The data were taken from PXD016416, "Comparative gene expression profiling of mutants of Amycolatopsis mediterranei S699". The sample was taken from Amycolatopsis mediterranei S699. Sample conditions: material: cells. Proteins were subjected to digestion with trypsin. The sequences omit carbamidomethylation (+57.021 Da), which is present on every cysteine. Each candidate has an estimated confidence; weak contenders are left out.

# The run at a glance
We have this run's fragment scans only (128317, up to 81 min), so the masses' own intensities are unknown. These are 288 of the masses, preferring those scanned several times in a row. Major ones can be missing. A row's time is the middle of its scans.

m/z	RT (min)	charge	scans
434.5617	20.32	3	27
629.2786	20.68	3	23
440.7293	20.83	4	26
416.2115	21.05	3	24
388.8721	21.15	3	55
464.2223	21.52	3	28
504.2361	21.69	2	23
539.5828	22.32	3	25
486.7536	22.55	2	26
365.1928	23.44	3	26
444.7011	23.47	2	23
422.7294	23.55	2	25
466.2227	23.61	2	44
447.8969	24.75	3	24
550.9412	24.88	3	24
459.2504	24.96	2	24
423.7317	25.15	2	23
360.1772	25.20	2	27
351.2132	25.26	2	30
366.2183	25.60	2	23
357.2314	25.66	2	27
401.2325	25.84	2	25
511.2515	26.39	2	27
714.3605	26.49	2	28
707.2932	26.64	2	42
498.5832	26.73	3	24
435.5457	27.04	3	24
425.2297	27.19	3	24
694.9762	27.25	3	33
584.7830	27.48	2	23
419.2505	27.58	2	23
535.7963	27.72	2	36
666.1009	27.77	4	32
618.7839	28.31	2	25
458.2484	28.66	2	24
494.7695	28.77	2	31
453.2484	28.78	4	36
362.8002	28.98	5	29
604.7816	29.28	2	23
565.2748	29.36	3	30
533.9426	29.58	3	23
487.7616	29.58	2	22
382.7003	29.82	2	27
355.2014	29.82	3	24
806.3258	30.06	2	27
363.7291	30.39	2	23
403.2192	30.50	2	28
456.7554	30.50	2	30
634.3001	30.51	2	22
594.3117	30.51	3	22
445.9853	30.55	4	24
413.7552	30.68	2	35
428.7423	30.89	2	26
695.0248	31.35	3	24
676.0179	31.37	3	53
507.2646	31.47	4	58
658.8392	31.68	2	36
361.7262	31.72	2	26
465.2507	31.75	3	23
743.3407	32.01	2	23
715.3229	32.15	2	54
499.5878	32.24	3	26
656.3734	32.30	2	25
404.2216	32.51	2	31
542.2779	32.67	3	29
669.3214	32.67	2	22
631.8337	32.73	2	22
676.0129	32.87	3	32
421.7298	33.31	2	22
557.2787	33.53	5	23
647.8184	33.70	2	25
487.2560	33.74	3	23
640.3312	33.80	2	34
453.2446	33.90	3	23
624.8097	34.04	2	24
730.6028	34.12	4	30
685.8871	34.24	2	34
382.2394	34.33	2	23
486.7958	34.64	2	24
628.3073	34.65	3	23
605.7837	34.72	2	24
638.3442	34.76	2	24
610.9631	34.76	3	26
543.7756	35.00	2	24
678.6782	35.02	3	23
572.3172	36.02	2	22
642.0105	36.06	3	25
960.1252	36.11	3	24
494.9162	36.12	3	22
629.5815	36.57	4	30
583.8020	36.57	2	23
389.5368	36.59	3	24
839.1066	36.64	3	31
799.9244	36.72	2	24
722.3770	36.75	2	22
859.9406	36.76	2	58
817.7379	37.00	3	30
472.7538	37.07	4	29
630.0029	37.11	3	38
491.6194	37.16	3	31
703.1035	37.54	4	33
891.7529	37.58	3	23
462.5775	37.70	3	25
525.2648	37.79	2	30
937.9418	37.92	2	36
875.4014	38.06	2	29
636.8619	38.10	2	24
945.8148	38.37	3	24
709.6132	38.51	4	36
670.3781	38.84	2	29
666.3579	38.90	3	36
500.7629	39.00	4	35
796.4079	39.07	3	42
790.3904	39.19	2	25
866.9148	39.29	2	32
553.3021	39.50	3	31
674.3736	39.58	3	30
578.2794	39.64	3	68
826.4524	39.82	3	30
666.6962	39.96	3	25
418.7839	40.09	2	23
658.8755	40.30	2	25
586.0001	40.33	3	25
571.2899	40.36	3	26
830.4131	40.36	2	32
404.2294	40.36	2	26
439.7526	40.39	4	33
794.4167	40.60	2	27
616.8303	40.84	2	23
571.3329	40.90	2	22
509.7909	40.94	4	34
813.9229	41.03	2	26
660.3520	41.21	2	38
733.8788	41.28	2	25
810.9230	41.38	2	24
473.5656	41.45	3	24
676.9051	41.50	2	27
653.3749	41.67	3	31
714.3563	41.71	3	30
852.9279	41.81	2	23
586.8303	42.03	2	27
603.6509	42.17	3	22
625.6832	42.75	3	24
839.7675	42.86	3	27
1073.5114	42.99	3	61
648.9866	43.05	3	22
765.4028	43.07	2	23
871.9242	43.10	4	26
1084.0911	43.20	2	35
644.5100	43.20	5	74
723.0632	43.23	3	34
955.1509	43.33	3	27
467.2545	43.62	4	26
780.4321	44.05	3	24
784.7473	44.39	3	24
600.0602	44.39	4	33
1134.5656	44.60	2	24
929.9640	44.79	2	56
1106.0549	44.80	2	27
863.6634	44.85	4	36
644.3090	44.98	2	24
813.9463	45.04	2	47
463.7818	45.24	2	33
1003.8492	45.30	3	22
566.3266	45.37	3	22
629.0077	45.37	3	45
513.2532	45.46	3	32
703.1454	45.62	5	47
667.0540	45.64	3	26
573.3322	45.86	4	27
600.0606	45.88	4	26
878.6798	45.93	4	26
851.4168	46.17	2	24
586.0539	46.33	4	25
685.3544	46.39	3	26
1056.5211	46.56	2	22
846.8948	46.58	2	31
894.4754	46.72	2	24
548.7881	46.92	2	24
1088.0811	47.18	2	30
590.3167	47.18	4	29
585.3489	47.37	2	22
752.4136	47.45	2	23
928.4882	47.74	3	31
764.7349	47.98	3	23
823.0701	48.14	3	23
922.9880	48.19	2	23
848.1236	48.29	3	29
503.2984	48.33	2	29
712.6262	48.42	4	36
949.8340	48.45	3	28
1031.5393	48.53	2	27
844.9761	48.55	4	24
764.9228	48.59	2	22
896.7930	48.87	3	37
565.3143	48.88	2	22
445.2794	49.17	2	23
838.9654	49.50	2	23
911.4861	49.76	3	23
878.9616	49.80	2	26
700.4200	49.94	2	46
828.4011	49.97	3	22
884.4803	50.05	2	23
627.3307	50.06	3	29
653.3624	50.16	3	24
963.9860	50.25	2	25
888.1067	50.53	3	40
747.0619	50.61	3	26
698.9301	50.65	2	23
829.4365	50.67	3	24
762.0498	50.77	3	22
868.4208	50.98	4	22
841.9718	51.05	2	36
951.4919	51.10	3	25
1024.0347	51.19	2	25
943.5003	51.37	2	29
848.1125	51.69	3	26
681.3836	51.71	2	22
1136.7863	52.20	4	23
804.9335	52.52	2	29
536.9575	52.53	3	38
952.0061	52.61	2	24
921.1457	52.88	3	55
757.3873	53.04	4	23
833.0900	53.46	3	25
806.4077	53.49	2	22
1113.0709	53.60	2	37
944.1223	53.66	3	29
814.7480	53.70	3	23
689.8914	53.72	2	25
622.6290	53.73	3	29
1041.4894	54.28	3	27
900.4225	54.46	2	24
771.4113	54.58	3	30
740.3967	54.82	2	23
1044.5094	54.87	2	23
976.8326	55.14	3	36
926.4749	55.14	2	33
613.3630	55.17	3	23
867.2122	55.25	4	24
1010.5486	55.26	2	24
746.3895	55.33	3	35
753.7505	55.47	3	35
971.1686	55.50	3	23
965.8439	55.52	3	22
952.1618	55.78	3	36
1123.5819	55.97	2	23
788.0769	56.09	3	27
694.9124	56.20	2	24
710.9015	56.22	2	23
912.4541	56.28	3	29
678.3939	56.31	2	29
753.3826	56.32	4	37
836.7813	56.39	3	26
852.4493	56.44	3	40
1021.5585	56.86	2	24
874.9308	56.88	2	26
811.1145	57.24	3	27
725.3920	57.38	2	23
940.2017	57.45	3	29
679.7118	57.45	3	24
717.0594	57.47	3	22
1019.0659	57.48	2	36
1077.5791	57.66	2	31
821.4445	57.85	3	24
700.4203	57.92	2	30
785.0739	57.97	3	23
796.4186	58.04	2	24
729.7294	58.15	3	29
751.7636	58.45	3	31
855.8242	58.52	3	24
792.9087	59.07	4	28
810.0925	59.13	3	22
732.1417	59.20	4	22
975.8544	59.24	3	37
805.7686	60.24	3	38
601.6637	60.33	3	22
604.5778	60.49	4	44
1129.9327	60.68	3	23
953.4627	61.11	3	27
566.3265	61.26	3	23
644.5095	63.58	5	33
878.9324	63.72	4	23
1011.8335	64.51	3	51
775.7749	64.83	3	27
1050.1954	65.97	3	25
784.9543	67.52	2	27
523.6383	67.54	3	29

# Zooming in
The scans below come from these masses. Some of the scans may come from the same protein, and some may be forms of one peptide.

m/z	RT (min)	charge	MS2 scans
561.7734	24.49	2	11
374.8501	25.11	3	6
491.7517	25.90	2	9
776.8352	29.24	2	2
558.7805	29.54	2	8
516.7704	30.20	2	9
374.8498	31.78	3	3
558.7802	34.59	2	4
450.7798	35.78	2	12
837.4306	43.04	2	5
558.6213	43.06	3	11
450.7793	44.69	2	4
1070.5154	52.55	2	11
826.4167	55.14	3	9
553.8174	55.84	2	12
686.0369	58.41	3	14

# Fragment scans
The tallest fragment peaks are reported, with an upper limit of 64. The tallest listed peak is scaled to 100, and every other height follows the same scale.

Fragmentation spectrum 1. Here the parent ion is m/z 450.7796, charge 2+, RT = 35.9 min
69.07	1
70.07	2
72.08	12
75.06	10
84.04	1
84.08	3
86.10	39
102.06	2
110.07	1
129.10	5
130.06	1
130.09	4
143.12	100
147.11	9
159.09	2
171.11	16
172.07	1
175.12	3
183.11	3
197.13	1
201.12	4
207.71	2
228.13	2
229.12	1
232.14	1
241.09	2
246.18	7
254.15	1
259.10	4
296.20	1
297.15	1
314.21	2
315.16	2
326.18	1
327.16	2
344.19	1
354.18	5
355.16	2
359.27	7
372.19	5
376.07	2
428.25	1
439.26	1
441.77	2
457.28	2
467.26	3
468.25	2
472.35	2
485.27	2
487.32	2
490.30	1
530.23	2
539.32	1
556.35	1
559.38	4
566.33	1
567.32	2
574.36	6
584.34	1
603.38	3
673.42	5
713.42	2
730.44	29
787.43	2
Labelled peaks: {"immonium V": 72.08, "immonium K-NH3": 84.08, "immonium L/I": 86.10, "y1-H2O": 129.10, "y1-NH3": 130.09, "a2": 143.12, "y1": 147.11, "b2": 171.11, "int GN": 172.07, "int SI-H2O": 183.11, "int SI": 201.12, "b3": 228.13, "int GNS-H2O": 241.09, "y2": 246.18, "int GNS": 259.10, "int SIL-H2O": 296.20, "int NSI-H2O": 297.15, "int SIL": 314.21, "int NSI": 315.16, "y3": 359.27, "int IGNS": 372.19, "int NSIL": 428.25, "p-H2O(2+)": 441.77, "y4": 472.35, "y5": 559.38, "y6": 673.42, "y7-NH3": 713.42, "y7": 730.44}
Top candidate: GIGNSILVK (high)
Source protein: Enolase (eno, A0A9R0P5Q3)

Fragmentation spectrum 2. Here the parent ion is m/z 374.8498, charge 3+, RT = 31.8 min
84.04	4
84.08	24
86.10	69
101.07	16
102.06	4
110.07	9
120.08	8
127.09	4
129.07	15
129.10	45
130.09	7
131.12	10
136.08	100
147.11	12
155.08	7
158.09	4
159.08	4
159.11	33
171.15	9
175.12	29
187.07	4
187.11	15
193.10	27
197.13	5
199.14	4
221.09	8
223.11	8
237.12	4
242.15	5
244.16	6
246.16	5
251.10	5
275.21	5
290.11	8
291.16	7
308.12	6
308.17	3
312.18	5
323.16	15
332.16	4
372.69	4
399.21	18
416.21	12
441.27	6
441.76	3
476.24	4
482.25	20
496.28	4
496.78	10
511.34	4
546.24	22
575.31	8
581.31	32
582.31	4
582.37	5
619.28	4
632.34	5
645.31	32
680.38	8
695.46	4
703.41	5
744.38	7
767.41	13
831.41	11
Labelled peaks: {"a2": 101.07, "immonium H": 110.07, "b2": 129.07, "immonium Y": 136.08, "y1-NH3": 158.09, "y1": 175.12, "int GYS-H2O": 290.11, "y5-CH4SO(2+)": 291.16, "int GYS": 308.12, "y2": 312.18, "y5(2+)": 323.16, "y6(2+)": 372.69, "y3": 399.21, "y7(2+)": 416.21, "y4-CH4SO": 482.25, "y4": 546.24, "y5-CH4SO": 581.31, "y5": 645.31, "y6-CH4SO": 680.38, "y6": 744.38, "y7-CH4SO": 767.41, "y7": 831.41}
Top candidate: AGYSVVM[Oxidation]SHR (high)
Source protein: Enolase (eno, A0A9R0P5Q3)

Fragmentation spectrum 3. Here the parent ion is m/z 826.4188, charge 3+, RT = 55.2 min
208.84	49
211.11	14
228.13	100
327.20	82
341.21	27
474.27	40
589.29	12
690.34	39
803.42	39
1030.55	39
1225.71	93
Labelled peaks: {"b2-NH3": 211.11, "b2": 228.13, "int VNL": 327.20, "b3": 341.21, "y4": 474.27, "y5": 589.29, "y6": 690.34, "y7": 803.42, "y9": 1030.55}
Top candidate: VQLVGDDVFCTNVNLLTDGIER (fairly high)
Source protein: Enolase (eno, A0A9R0P5Q3)

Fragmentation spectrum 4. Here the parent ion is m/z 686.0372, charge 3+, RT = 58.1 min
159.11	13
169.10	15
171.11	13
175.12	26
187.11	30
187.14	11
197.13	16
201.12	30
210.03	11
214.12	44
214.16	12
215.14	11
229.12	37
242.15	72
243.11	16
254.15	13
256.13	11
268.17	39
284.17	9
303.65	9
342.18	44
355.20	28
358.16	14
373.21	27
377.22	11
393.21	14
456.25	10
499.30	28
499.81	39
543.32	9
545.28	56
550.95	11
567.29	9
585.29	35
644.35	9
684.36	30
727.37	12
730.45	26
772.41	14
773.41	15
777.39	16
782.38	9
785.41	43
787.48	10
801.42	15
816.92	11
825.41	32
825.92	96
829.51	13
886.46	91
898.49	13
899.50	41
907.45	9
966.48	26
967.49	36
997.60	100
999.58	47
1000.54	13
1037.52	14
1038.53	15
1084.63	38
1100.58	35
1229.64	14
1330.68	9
Labelled peaks: {"b2": 214.12, "y2": 284.17, "b3": 342.18, "int GTLT": 373.21, "y7(2+)": 393.21, "y4": 456.25, "y5-H2O": 567.29, "y5": 585.29, "y6": 684.36, "y7": 785.41, "y15(2+)": 801.42, "y8": 886.46, "y10": 1100.58, "y11": 1229.64, "y12": 1330.68}
Top candidate: VNQIGTLTETLTTVETAHK (high)
Source protein: Enolase (eno, A0A9R0P5Q3)
Probable second peptide in the scan: AGLYPTSVDLAGHQVPSWR, 3+, precursor 685.35. Ions: y1 175.12, b3 242.15, y4 545.28, y6 772.41, y8 966.48, y9 1037.52

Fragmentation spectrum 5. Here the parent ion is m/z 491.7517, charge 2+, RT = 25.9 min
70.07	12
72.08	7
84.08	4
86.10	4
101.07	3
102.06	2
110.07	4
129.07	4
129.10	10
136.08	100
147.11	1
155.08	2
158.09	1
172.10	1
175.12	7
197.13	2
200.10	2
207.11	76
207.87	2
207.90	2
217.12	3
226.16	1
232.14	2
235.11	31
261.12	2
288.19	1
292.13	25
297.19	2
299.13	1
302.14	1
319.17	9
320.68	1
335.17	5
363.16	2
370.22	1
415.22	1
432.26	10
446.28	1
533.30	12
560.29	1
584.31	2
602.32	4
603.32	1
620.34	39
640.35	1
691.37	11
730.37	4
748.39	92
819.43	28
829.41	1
Labelled peaks: {"immonium L/I": 86.10, "int AG-CO": 101.07, "int AG": 129.07, "immonium Y": 136.08, "y1-NH3": 158.09, "y1": 175.12, "int AGA": 200.10, "a2": 207.11, "y2": 232.14, "b2": 235.11, "b3": 292.13, "y3-NH3": 302.14, "y3": 319.17, "a4": 335.17, "b4": 363.16, "y4": 432.26, "y5": 533.30, "y6-H2O": 602.32, "y6": 620.34, "y7": 691.37, "y8": 748.39, "y9": 819.43}
Top candidate: YAGASTISGR (high)
Source protein: Enolase (eno, A0A9R0P5Q3)

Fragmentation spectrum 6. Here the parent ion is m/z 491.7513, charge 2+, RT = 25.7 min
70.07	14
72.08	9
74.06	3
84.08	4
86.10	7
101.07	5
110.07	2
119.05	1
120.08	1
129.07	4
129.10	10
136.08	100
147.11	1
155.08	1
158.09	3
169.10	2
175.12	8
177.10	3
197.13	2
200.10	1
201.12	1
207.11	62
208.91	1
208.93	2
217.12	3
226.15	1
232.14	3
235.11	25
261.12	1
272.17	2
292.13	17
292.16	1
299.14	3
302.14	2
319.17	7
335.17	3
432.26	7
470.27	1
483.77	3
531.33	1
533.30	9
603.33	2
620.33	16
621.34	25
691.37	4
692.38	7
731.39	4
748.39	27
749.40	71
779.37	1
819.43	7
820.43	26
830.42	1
The same precursor as scan 5 and at about the same time. Shared peaks include that scan's y2, y3, y4, y5, y6, y7, y8 and y9.
Labelled peaks: {"immonium T": 74.06, "immonium L/I": 86.10, "int AG-CO": 101.07, "int AG": 129.07, "immonium Y": 136.08, "y1-NH3": 158.09, "y1": 175.12, "int AGA": 200.10, "int IS": 201.12, "a2": 207.11, "y2": 232.14, "b2": 235.11, "b3": 292.13, "y3-NH3": 302.14, "y3": 319.17, "y4": 432.26, "y5": 533.30, "y6": 620.33, "y7": 691.37, "y8": 748.39, "y9": 819.43}
Top candidate: YAGASTISGR (high)
Source protein: Enolase (eno, A0A9R0P5Q3)

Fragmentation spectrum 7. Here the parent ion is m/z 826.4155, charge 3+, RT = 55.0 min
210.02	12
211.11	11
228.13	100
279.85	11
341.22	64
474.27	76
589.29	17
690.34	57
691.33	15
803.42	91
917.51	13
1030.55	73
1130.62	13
Same precursor as scan 3 and at about the same time. The peaks in common include scan 3's b2, b3, y4, y5, y6, y7 and y9.
Labelled peaks: {"b2-NH3": 211.11, "b2": 228.13, "b3": 341.22, "y4": 474.27, "y5": 589.29, "y6": 690.34, "y7": 803.42, "y9": 1030.55}
Top candidate: VQLVGDDVFCTNVNLLTDGIER (fairly high)
Source protein: Enolase (eno, A0A9R0P5Q3)

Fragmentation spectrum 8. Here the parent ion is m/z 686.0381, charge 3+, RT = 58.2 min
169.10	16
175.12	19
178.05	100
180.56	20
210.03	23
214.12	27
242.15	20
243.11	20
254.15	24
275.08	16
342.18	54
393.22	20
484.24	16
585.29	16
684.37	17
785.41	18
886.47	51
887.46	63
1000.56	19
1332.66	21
Same precursor as scan 4 and at about the same time. Shared peaks include that scan's b2, b3, y5, y6, y7, y7(2+) and y8.
Labelled peaks: {"b2": 214.12, "b3": 342.18, "y7(2+)": 393.22, "y5": 585.29, "y6": 684.37, "y7": 785.41, "y8": 886.47}
Top candidate: VNQIGTLTETLTTVETAHK (fairly high)
Source protein: Enolase (eno, A0A9R0P5Q3)

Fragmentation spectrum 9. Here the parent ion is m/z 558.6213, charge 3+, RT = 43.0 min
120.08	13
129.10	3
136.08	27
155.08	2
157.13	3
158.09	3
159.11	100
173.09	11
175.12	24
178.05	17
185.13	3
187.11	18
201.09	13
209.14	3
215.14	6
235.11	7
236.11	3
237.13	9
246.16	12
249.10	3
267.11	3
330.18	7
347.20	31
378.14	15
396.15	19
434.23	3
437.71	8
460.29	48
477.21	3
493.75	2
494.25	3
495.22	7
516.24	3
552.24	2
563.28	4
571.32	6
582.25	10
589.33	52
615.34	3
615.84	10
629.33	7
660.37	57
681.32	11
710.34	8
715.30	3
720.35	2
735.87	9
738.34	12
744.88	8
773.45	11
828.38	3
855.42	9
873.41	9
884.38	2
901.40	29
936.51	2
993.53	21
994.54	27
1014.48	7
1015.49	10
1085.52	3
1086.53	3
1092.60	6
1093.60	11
Labelled peaks: {"immonium Y": 136.08, "int TA-H2O": 155.08, "int LA-CO": 157.13, "y1-NH3": 158.09, "a2": 159.11, "int TA": 173.09, "y1": 175.12, "int LA": 185.13, "b2": 187.11, "int AE": 201.09, "int HV-CO": 209.14, "int LT": 215.14, "int HV": 237.13, "y2": 246.16, "int EH-H2O": 249.10, "int EH": 267.11, "y3-NH3": 330.18, "y3": 347.20, "int EEH-H2O": 378.14, "int EEH": 396.15, "y4": 460.29, "int VEEH": 495.22, "y5-H2O": 571.32, "b5": 582.25, "y5": 589.33, "y11(2+)": 615.34, "y6": 660.37, "b6": 681.32, "a7": 710.34, "y13-NH3(2+)": 735.87, "b7": 738.34, "y7": 773.45, "a8": 873.41, "b8": 901.40, "y8": 936.51, "y9": 993.53, "b9": 1014.48, "b10": 1085.52, "b10 iso1": 1086.53, "y10": 1092.60}
Top candidate: SVEEHVGYLAELTAR (high)
Source protein: Enolase (eno, A0A9R0P5Q3)

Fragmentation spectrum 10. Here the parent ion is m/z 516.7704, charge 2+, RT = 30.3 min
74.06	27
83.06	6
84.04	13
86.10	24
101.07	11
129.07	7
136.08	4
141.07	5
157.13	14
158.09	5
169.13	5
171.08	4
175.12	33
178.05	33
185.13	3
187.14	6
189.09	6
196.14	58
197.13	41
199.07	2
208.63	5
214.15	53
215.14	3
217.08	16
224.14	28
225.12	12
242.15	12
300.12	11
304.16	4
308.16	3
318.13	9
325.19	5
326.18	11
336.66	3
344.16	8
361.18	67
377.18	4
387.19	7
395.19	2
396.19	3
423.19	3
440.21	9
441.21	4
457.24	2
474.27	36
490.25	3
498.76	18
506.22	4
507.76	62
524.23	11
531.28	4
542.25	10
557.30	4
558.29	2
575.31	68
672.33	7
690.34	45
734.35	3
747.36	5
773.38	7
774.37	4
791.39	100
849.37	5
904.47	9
Labelled peaks: {"immonium T": 74.06, "immonium E-H2O": 84.04, "immonium L/I": 86.10, "a1": 101.07, "y1-NH3": 158.09, "y1": 175.12, "int LT-CO": 187.14, "int TD-CO": 189.09, "int LT-H2O": 197.13, "int TD-H2O": 199.07, "a2": 214.15, "int LT": 215.14, "int TD": 217.08, "b2-H2O": 224.14, "b2-NH3": 225.12, "b2": 242.15, "int TDT-H2O": 300.12, "y2": 304.16, "int TDT": 318.13, "b3-H2O": 325.19, "y6-H2O(2+)": 336.66, "y3-NH3": 344.16, "y3": 361.18, "y7-H2O(2+)": 387.19, "b4-H2O": 440.21, "y4-NH3": 457.24, "y4": 474.27, "p-H2O(2+)": 507.76, "b5-NH3": 542.25, "y5-H2O": 557.30, "y5": 575.31, "y6-H2O": 672.33, "y6": 690.34, "y7-H2O": 773.38, "y7": 791.39, "y8": 904.47}
Top candidate: QLTDTIGER (high)
Source protein: Enolase (eno, A0A9R0P5Q3)

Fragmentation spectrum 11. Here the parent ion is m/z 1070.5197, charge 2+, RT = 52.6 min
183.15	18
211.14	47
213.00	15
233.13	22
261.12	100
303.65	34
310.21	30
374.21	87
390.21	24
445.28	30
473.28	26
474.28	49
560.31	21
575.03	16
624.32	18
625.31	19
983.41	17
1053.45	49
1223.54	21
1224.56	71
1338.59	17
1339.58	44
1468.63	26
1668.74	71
Labelled peaks: {"int PI-CO": 183.15, "int PI": 211.14, "a2": 233.13, "b2": 261.12, "int PIV": 310.21, "b3": 374.21, "y3": 390.21, "a4": 445.28, "b4": 473.28, "b5": 560.31, "y5": 624.32, "y9": 1053.45, "y12": 1338.59}
Top candidate: YPIVSIEDGLAQDDYAGWK (fairly high)
Source protein: Enolase (eno, A0A9R0P5Q3)

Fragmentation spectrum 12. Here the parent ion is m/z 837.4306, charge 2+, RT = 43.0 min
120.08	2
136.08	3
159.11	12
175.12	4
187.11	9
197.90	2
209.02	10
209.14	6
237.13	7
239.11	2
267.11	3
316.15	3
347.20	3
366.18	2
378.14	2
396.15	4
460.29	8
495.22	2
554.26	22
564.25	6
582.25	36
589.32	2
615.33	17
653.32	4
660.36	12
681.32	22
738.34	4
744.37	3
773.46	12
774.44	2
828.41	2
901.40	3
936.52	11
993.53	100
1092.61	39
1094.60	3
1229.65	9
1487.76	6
The same neutral mass as scan 9, in a different charge state and at about the same time. Recurring here: that scan's y4, y5, y6, y7, y8, y9, y10 and y11(2+).
Labelled peaks: {"immonium Y": 136.08, "a2": 159.11, "y1": 175.12, "b2": 187.11, "int HV-CO": 209.14, "int HV": 237.13, "int EH-CO": 239.11, "int EH": 267.11, "b3": 316.15, "y3": 347.20, "int EHV": 366.18, "int EEH-H2O": 378.14, "int EEH": 396.15, "y4": 460.29, "int VEEH": 495.22, "a5": 554.26, "b5-H2O": 564.25, "b5": 582.25, "y5": 589.32, "y11(2+)": 615.33, "a6": 653.32, "y6": 660.36, "b6": 681.32, "b7": 738.34, "y13(2+)": 744.37, "y7": 773.46, "p-H2O(2+)": 828.41, "b8": 901.40, "y8": 936.52, "y9": 993.53, "y10": 1092.61, "y11": 1229.65, "y13": 1487.76}
Top candidate: SVEEHVGYLAELTAR (high)
Source protein: Enolase (eno, A0A9R0P5Q3)

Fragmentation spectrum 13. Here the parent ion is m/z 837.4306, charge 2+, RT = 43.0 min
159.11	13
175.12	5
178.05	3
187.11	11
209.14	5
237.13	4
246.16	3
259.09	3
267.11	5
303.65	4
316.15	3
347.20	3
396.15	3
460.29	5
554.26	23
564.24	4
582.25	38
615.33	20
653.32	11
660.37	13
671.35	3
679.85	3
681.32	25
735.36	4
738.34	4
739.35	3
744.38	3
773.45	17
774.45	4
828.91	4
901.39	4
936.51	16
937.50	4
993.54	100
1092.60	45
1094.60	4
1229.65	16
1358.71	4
Same precursor as scan 12 and at about the same time. Recurring here: that scan's y6, y7, y8, y9, y10, y11, y11(2+) and y13(2+).
Labelled peaks: {"a2": 159.11, "y1": 175.12, "b2": 187.11, "int HV-CO": 209.14, "int HV": 237.13, "y2": 246.16, "int EE": 259.09, "int EH": 267.11, "b3": 316.15, "y3": 347.20, "int EEH": 396.15, "y4": 460.29, "a5": 554.26, "b5-H2O": 564.24, "b5": 582.25, "y11(2+)": 615.33, "a6": 653.32, "y6": 660.37, "y12-NH3(2+)": 671.35, "y12(2+)": 679.85, "b6": 681.32, "y13-H2O(2+)": 735.36, "b7": 738.34, "y13(2+)": 744.38, "y7": 773.45, "p-NH3(2+)": 828.91, "b8": 901.39, "y8": 936.51, "y9": 993.54, "y10": 1092.60, "y11": 1229.65, "y12": 1358.71}
Top candidate: SVEEHVGYLAELTAR (high)
Source protein: Enolase (eno, A0A9R0P5Q3)

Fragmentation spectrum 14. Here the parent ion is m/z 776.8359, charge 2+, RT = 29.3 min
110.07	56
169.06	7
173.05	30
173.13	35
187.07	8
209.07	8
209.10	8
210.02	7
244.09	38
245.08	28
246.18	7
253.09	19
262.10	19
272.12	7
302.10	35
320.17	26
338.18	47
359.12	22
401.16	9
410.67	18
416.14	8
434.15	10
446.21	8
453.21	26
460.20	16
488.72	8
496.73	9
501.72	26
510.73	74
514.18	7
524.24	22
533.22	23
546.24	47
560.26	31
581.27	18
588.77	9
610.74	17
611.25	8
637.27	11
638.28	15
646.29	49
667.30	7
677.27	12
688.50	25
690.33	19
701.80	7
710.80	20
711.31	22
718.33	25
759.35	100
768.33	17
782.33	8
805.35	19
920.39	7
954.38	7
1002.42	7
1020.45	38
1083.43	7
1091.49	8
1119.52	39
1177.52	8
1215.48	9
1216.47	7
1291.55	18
Labelled peaks: {"immonium H": 110.07, "int GD": 173.05, "a2": 173.13, "int DA": 187.07, "y3-H2O": 244.09, "int DE": 245.08, "int HD": 253.09, "y3": 262.10, "int VGD": 272.12, "int GDE": 302.10, "b3-H2O": 320.17, "b3": 338.18, "y4-H2O": 359.12, "int VGDE": 401.16, "y5-H2O": 416.14, "y5": 434.15, "b4": 453.21, "b10-H2O(2+)": 501.72, "b10(2+)": 510.73, "b5": 524.24, "y6": 533.22, "b11(2+)": 560.26, "b6": 581.27, "b12(2+)": 588.77, "b13(2+)": 646.29, "a7": 690.33, "b14-H2O(2+)": 701.80, "b14(2+)": 710.80, "b14(2+) iso1": 711.31, "b7": 718.33, "p-NH3(2+)": 768.33, "b8": 805.35, "y10-H2O": 954.38, "b10": 1020.45, "y12-NH3": 1083.43, "b11": 1119.52, "y13": 1215.48}
Top candidate: SLHDAGHSTNVGDEGG (high)
Source protein: Enolase (eno, A0A9R0P5Q3)

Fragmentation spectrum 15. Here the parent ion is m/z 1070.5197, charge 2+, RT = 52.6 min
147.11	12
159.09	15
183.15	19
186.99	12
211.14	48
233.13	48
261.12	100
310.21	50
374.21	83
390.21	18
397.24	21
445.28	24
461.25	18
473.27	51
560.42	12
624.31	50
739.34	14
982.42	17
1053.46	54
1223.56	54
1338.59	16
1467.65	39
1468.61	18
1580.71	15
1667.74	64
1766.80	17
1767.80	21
The same precursor as scan 11 and at about the same time. Shared peaks include scan 11's b2, b3, b4, y3, y5, y9 and y12.
Labelled peaks: {"y1": 147.11, "immonium W": 159.09, "int PI-CO": 183.15, "int PI": 211.14, "a2": 233.13, "b2": 261.12, "int PIV": 310.21, "b3": 374.21, "y3": 390.21, "int PIVS": 397.24, "a4": 445.28, "y4": 461.25, "b4": 473.27, "y5": 624.31, "y6": 739.34, "y8": 982.42, "y9": 1053.46, "y11": 1223.56, "y12": 1338.59, "y13": 1467.65, "y14": 1580.71, "y15": 1667.74, "y16": 1766.80, "y16 iso1": 1767.80}
Top candidate: YPIVSIEDGLAQDDYAGWK (high)
Source protein: Enolase (eno, A0A9R0P5Q3)

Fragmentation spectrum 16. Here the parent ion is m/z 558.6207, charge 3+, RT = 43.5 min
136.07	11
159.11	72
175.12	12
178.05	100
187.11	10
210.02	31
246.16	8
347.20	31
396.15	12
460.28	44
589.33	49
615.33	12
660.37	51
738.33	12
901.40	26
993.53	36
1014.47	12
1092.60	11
Same precursor as scan 9 and at about the same time. Recurring here: that scan's y2, y3, y4, y5, y6, y9, y10 and y11(2+).
Labelled peaks: {"immonium Y": 136.07, "a2": 159.11, "y1": 175.12, "b2": 187.11, "y2": 246.16, "y3": 347.20, "int EEH": 396.15, "y4": 460.28, "y5": 589.33, "y11(2+)": 615.33, "y6": 660.37, "b7": 738.33, "b8": 901.40, "y9": 993.53, "b9": 1014.47, "y10": 1092.60}
Top candidate: SVEEHVGYLAELTAR (high)
Source protein: Enolase (eno, A0A9R0P5Q3)

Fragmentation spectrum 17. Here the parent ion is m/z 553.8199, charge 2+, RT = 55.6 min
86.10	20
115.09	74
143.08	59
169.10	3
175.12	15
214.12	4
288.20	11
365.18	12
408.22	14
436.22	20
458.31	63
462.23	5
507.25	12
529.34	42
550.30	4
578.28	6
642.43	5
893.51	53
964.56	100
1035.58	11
Labelled peaks: {"immonium L/I": 86.10, "y1": 175.12, "y2": 288.20, "y4": 529.34, "a5": 550.30, "b5": 578.28}
Top candidate: TAKYNQLIR (low)
Source protein: Enolase (eno, A0A9R0P5Q3), if the peptide is right

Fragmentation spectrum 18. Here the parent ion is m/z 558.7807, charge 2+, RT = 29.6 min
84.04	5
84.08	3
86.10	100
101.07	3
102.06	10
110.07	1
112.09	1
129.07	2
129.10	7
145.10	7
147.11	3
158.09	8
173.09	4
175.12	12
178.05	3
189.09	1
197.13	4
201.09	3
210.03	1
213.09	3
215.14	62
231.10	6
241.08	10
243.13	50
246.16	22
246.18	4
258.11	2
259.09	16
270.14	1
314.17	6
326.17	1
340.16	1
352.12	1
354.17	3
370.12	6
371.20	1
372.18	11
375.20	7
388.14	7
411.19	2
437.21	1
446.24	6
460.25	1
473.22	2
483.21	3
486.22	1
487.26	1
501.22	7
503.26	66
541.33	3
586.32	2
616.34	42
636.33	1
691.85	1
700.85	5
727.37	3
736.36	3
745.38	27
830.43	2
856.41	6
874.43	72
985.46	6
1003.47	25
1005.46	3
Labelled peaks: {"immonium E-H2O": 84.04, "immonium L/I": 86.10, "int GA-CO": 101.07, "immonium E": 102.06, "immonium R-NH3": 112.09, "int GA": 129.07, "int AE-CO": 173.09, "y1": 175.12, "int AE": 201.09, "a2": 215.14, "int EE-CO": 231.10, "int EE-H2O": 241.08, "b2": 243.13, "y2": 246.16, "int GAE": 258.11, "int EE": 259.09, "b3-H2O": 354.17, "int EEE-H2O": 370.12, "int ELGA": 371.20, "b3": 372.18, "y3": 375.20, "int EEE": 388.14, "y4": 446.24, "a4": 473.22, "b4-H2O": 483.21, "b4": 501.22, "y5": 503.26, "y6": 616.34, "y7-H2O": 727.37, "y7": 745.38, "y8-H2O": 856.41, "y8": 874.43, "y9-H2O": 985.46, "y9": 1003.47}
Top candidate: IEEELGAEAR (high)
Source protein: Enolase (eno, A0A9R0P5Q3)

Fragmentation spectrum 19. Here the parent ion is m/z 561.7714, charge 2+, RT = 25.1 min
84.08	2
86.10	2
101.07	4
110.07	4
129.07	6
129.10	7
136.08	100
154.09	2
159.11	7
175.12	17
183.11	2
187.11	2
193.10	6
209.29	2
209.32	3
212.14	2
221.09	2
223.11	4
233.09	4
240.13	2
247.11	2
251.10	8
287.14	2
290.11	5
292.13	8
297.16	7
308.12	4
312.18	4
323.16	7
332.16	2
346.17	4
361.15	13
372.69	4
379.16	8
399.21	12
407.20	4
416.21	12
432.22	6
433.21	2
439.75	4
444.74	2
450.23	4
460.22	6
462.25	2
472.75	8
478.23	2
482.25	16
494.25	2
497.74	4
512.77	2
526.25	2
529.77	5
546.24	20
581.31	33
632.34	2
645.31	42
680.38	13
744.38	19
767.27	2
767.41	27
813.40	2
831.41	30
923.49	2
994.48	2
Same neutral mass as scan 2, in a different charge state, but 7 min earlier. Shared peaks include that scan's y3, y4, y5, y5(2+), y6, y6(2+), y7 and y7(2+).
Labelled peaks: {"a2": 101.07, "immonium H": 110.07, "b2": 129.07, "immonium Y": 136.08, "int SV-CO": 159.11, "y1": 175.12, "int SV": 187.11, "int GY-CO": 193.10, "int GY": 221.09, "int YS-CO": 223.11, "int YS-H2O": 233.09, "int YS": 251.10, "int GYS-H2O": 290.11, "b3": 292.13, "int GYS": 308.12, "y2": 312.18, "y5(2+)": 323.16, "b4-H2O": 361.15, "y6(2+)": 372.69, "b4": 379.16, "y3": 399.21, "y7(2+)": 416.21, "int SVVM[Oxidation]": 433.21, "a5": 450.23, "b5-H2O": 460.22, "b5": 478.23, "y4-CH4SO": 482.25, "y9-CH4SO(2+)": 494.25, "y8(2+)": 497.74, "y9(2+)": 526.25, "p-CH4SO(2+)": 529.77, "y4": 546.24, "y5-CH4SO": 581.31, "y5": 645.31, "y6-CH4SO": 680.38, "y6": 744.38, "y7-CH4SO": 767.41, "y7-H2O": 813.40, "y7": 831.41, "y8": 994.48}
Top candidate: AGYSVVM[Oxidation]SHR (high)
Source protein: Enolase (eno, A0A9R0P5Q3)

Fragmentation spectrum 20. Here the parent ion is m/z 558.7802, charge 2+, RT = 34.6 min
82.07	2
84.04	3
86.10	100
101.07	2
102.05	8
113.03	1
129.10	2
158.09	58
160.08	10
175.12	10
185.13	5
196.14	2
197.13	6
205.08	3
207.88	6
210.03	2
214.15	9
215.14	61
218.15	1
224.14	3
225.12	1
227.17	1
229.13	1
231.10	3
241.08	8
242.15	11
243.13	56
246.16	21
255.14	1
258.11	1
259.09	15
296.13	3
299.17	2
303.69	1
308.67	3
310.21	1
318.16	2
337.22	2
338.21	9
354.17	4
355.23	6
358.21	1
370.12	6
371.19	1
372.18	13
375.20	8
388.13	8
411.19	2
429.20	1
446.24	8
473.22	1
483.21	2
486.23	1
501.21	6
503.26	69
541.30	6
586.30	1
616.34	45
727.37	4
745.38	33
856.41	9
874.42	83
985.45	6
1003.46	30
Same precursor as scan 18, but 5 min later. Recurring here: scan 18's y2, y3, y4, y5, y6, y7, y8 and y9.
Labelled peaks: {"immonium E-H2O": 84.04, "immonium L/I": 86.10, "immonium E": 102.05, "y1": 175.12, "a2": 215.14, "b2-H2O": 225.12, "y2-NH3": 229.13, "int EE-CO": 231.10, "int EE-H2O": 241.08, "int LGA": 242.15, "b2": 243.13, "y2": 246.16, "int GAE": 258.11, "int EE": 259.09, "y6(2+)": 308.67, "b3-H2O": 354.17, "int EEE-H2O": 370.12, "int ELGA": 371.19, "b3": 372.18, "y3": 375.20, "int EEE": 388.13, "y4": 446.24, "b4-H2O": 483.21, "y5-NH3": 486.23, "y5": 503.26, "y6": 616.34, "y7-H2O": 727.37, "y7": 745.38, "y8-H2O": 856.41, "y8": 874.42, "y9-H2O": 985.45, "y9": 1003.46}
Top candidate: IEEELGAEAR (high)
Source protein: Enolase (eno, A0A9R0P5Q3)

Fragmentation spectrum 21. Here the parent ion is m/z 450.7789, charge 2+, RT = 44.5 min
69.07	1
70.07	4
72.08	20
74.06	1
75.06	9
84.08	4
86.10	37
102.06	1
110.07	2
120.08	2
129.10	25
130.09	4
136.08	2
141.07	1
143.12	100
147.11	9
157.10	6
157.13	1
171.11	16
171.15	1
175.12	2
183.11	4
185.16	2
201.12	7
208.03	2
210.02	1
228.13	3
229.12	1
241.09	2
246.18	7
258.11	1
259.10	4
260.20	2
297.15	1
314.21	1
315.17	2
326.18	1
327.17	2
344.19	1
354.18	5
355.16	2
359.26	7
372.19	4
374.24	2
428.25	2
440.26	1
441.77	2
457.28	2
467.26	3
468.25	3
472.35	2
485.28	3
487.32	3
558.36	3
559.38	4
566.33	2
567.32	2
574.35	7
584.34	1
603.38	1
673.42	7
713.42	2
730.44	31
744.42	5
The same precursor as scan 1, but 9 min later. Shared peaks include scan 1's b3, y1, y2, y3, y4, y5, y6 and y7.
Labelled peaks: {"immonium V": 72.08, "immonium K-NH3": 84.08, "immonium L/I": 86.10, "y1-H2O": 129.10, "y1-NH3": 130.09, "a2": 143.12, "y1": 147.11, "b2": 171.11, "int SI-H2O": 183.11, "int SI": 201.12, "b3": 228.13, "int GNS-H2O": 241.09, "y2": 246.18, "int GNS": 259.10, "int NSI-H2O": 297.15, "int SIL": 314.21, "int NSI": 315.17, "y3": 359.26, "int IGNS": 372.19, "p-H2O(2+)": 441.77, "y4": 472.35, "y5": 559.38, "y6": 673.42, "y7-NH3": 713.42, "y7": 730.44}
Top candidate: GIGNSILVK (high)
Source protein: Enolase (eno, A0A9R0P5Q3)

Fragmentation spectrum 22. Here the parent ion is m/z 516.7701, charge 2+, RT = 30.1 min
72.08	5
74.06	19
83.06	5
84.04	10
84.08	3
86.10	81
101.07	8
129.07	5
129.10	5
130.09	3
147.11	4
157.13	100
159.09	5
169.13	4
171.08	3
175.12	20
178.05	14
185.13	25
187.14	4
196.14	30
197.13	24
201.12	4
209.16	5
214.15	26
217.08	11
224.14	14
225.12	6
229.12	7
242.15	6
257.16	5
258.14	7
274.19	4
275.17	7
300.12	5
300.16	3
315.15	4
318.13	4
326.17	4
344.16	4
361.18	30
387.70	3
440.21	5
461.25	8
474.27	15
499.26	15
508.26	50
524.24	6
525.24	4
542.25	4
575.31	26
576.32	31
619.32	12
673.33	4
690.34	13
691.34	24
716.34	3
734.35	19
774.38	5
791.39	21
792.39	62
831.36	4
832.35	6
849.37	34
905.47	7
Same precursor as scan 10 and at about the same time. Shared peaks include that scan's b2, y1, y3, y4, y5, y6 and y7.
Labelled peaks: {"immonium T": 74.06, "immonium E-H2O": 84.04, "immonium L/I": 86.10, "a1": 101.07, "y1": 175.12, "a2": 214.15, "b2-H2O": 224.14, "b2-NH3": 225.12, "b2": 242.15, "int TDT-H2O": 300.12, "int TDT": 318.13, "b3-NH3": 326.17, "y3-NH3": 344.16, "y3": 361.18, "b4-H2O": 440.21, "y4": 474.27, "y5": 575.31, "y6": 690.34, "y7": 791.39}
Top candidate: QLTDTIGER (high)
Source protein: Enolase (eno, A0A9R0P5Q3)
Probable second peptide in the scan: ALDDGTWQK, 2+, precursor 517.25. Ions: y1 147.11, b2 185.13, y2 275.17, b3 300.16, y3 461.25, y5 619.32, y6 734.35, y7 849.37

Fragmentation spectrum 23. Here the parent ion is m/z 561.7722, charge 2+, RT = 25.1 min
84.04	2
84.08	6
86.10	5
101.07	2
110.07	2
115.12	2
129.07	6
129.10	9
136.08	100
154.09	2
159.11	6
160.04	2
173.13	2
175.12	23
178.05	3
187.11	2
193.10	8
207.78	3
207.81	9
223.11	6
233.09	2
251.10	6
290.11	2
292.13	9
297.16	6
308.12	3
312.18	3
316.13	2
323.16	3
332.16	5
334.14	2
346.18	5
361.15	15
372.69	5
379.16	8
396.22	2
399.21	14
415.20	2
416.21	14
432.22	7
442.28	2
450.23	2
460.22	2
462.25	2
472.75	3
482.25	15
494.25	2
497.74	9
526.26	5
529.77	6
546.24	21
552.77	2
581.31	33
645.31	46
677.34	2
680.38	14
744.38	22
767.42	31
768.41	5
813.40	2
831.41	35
The same precursor as scan 19 and at about the same time. The peaks in common include scan 19's y5, y5(2+), y6, y6(2+), y7, y7(2+), y8(2+) and y9(2+).
Labelled peaks: {"a2": 101.07, "immonium H": 110.07, "b2": 129.07, "immonium Y": 136.08, "int SV-CO": 159.11, "y1": 175.12, "int SV": 187.11, "int YS-CO": 223.11, "int YS-H2O": 233.09, "int YS": 251.10, "int GYS-H2O": 290.11, "b3": 292.13, "int GYS": 308.12, "y2": 312.18, "y5(2+)": 323.16, "int VVM[Oxidation]": 346.18, "b4-H2O": 361.15, "y6(2+)": 372.69, "b4": 379.16, "y3": 399.21, "y7(2+)": 416.21, "b5-H2O": 460.22, "y4-CH4SO": 482.25, "y9-CH4SO(2+)": 494.25, "y8(2+)": 497.74, "y9(2+)": 526.26, "p-CH4SO(2+)": 529.77, "y4": 546.24, "p-H2O(2+)": 552.77, "y5-CH4SO": 581.31, "y5": 645.31, "y6-CH4SO": 680.38, "y6": 744.38, "y7-CH4SO": 767.42, "y7-H2O": 813.40, "y7": 831.41}
Top candidate: AGYSVVM[Oxidation]SHR (high)
Source protein: Enolase (eno, A0A9R0P5Q3)

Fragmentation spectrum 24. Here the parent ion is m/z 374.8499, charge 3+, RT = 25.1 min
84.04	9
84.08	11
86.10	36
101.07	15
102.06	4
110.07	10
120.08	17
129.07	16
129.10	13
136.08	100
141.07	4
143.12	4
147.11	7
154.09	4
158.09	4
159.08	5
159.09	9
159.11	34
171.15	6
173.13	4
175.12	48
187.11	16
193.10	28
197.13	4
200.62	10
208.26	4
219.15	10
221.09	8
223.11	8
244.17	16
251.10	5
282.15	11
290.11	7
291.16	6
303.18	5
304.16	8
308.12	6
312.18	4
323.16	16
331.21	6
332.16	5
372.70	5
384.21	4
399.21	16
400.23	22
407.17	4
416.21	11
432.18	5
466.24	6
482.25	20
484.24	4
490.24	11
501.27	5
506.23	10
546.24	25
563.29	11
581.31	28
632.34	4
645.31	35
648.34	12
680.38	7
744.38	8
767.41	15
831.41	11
The same precursor as scan 2, but 7 min earlier. The peaks in common include scan 2's y3, y4, y5, y5(2+), y6, y6(2+), y7 and y7(2+).
Labelled peaks: {"a2": 101.07, "immonium H": 110.07, "b2": 129.07, "immonium Y": 136.08, "y1-NH3": 158.09, "y1": 175.12, "int GYS-H2O": 290.11, "y5-CH4SO(2+)": 291.16, "int GYS": 308.12, "y2": 312.18, "y5(2+)": 323.16, "y6(2+)": 372.70, "y7-CH4SO(2+)": 384.21, "y3": 399.21, "y7(2+)": 416.21, "y4-CH4SO": 482.25, "y4": 546.24, "y5-CH4SO": 581.31, "y5": 645.31, "y6-CH4SO": 680.38, "y6": 744.38, "y7-CH4SO": 767.41, "y7": 831.41}
Top candidate: AGYSVVM[Oxidation]SHR (high)
Source protein: Enolase (eno, A0A9R0P5Q3)

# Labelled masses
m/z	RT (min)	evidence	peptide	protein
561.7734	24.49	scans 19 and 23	AGYSVVM[Oxidation]SHR	eno
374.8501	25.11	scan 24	AGYSVVM[Oxidation]SHR	eno
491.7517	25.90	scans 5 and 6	YAGASTISGR	eno
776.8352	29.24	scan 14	SLHDAGHSTNVGDEGG	eno
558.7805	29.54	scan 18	IEEELGAEAR	eno
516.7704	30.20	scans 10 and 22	QLTDTIGER	eno
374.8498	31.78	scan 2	AGYSVVM[Oxidation]SHR	eno
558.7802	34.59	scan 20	IEEELGAEAR	eno
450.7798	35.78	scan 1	GIGNSILVK	eno
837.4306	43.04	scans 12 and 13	SVEEHVGYLAELTAR	eno
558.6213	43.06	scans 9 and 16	SVEEHVGYLAELTAR	eno
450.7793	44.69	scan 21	GIGNSILVK	eno
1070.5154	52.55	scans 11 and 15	YPIVSIEDGLAQDDYAGWK	eno
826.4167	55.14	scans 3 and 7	VQLVGDDVFCTNVNLLTDGIER	eno
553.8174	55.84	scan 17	TAKYNQLIR (uncertain)	eno, if the peptide is right
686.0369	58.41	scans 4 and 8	VNQIGTLTETLTTVETAHK	eno

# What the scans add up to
- Scans 1, 2, 3, 4, 5, 6, 7, 8, 9, 10, 11, 12, 13, 14, 15, 16, 18, 19, 20, 21, 22, 23 and 24: 10 peptides of Enolase (eno, A0A9R0P5Q3). These scans cover residues 192-207, 264-366 and 407-426 of its 427 residues. Scan 17 may belong here too.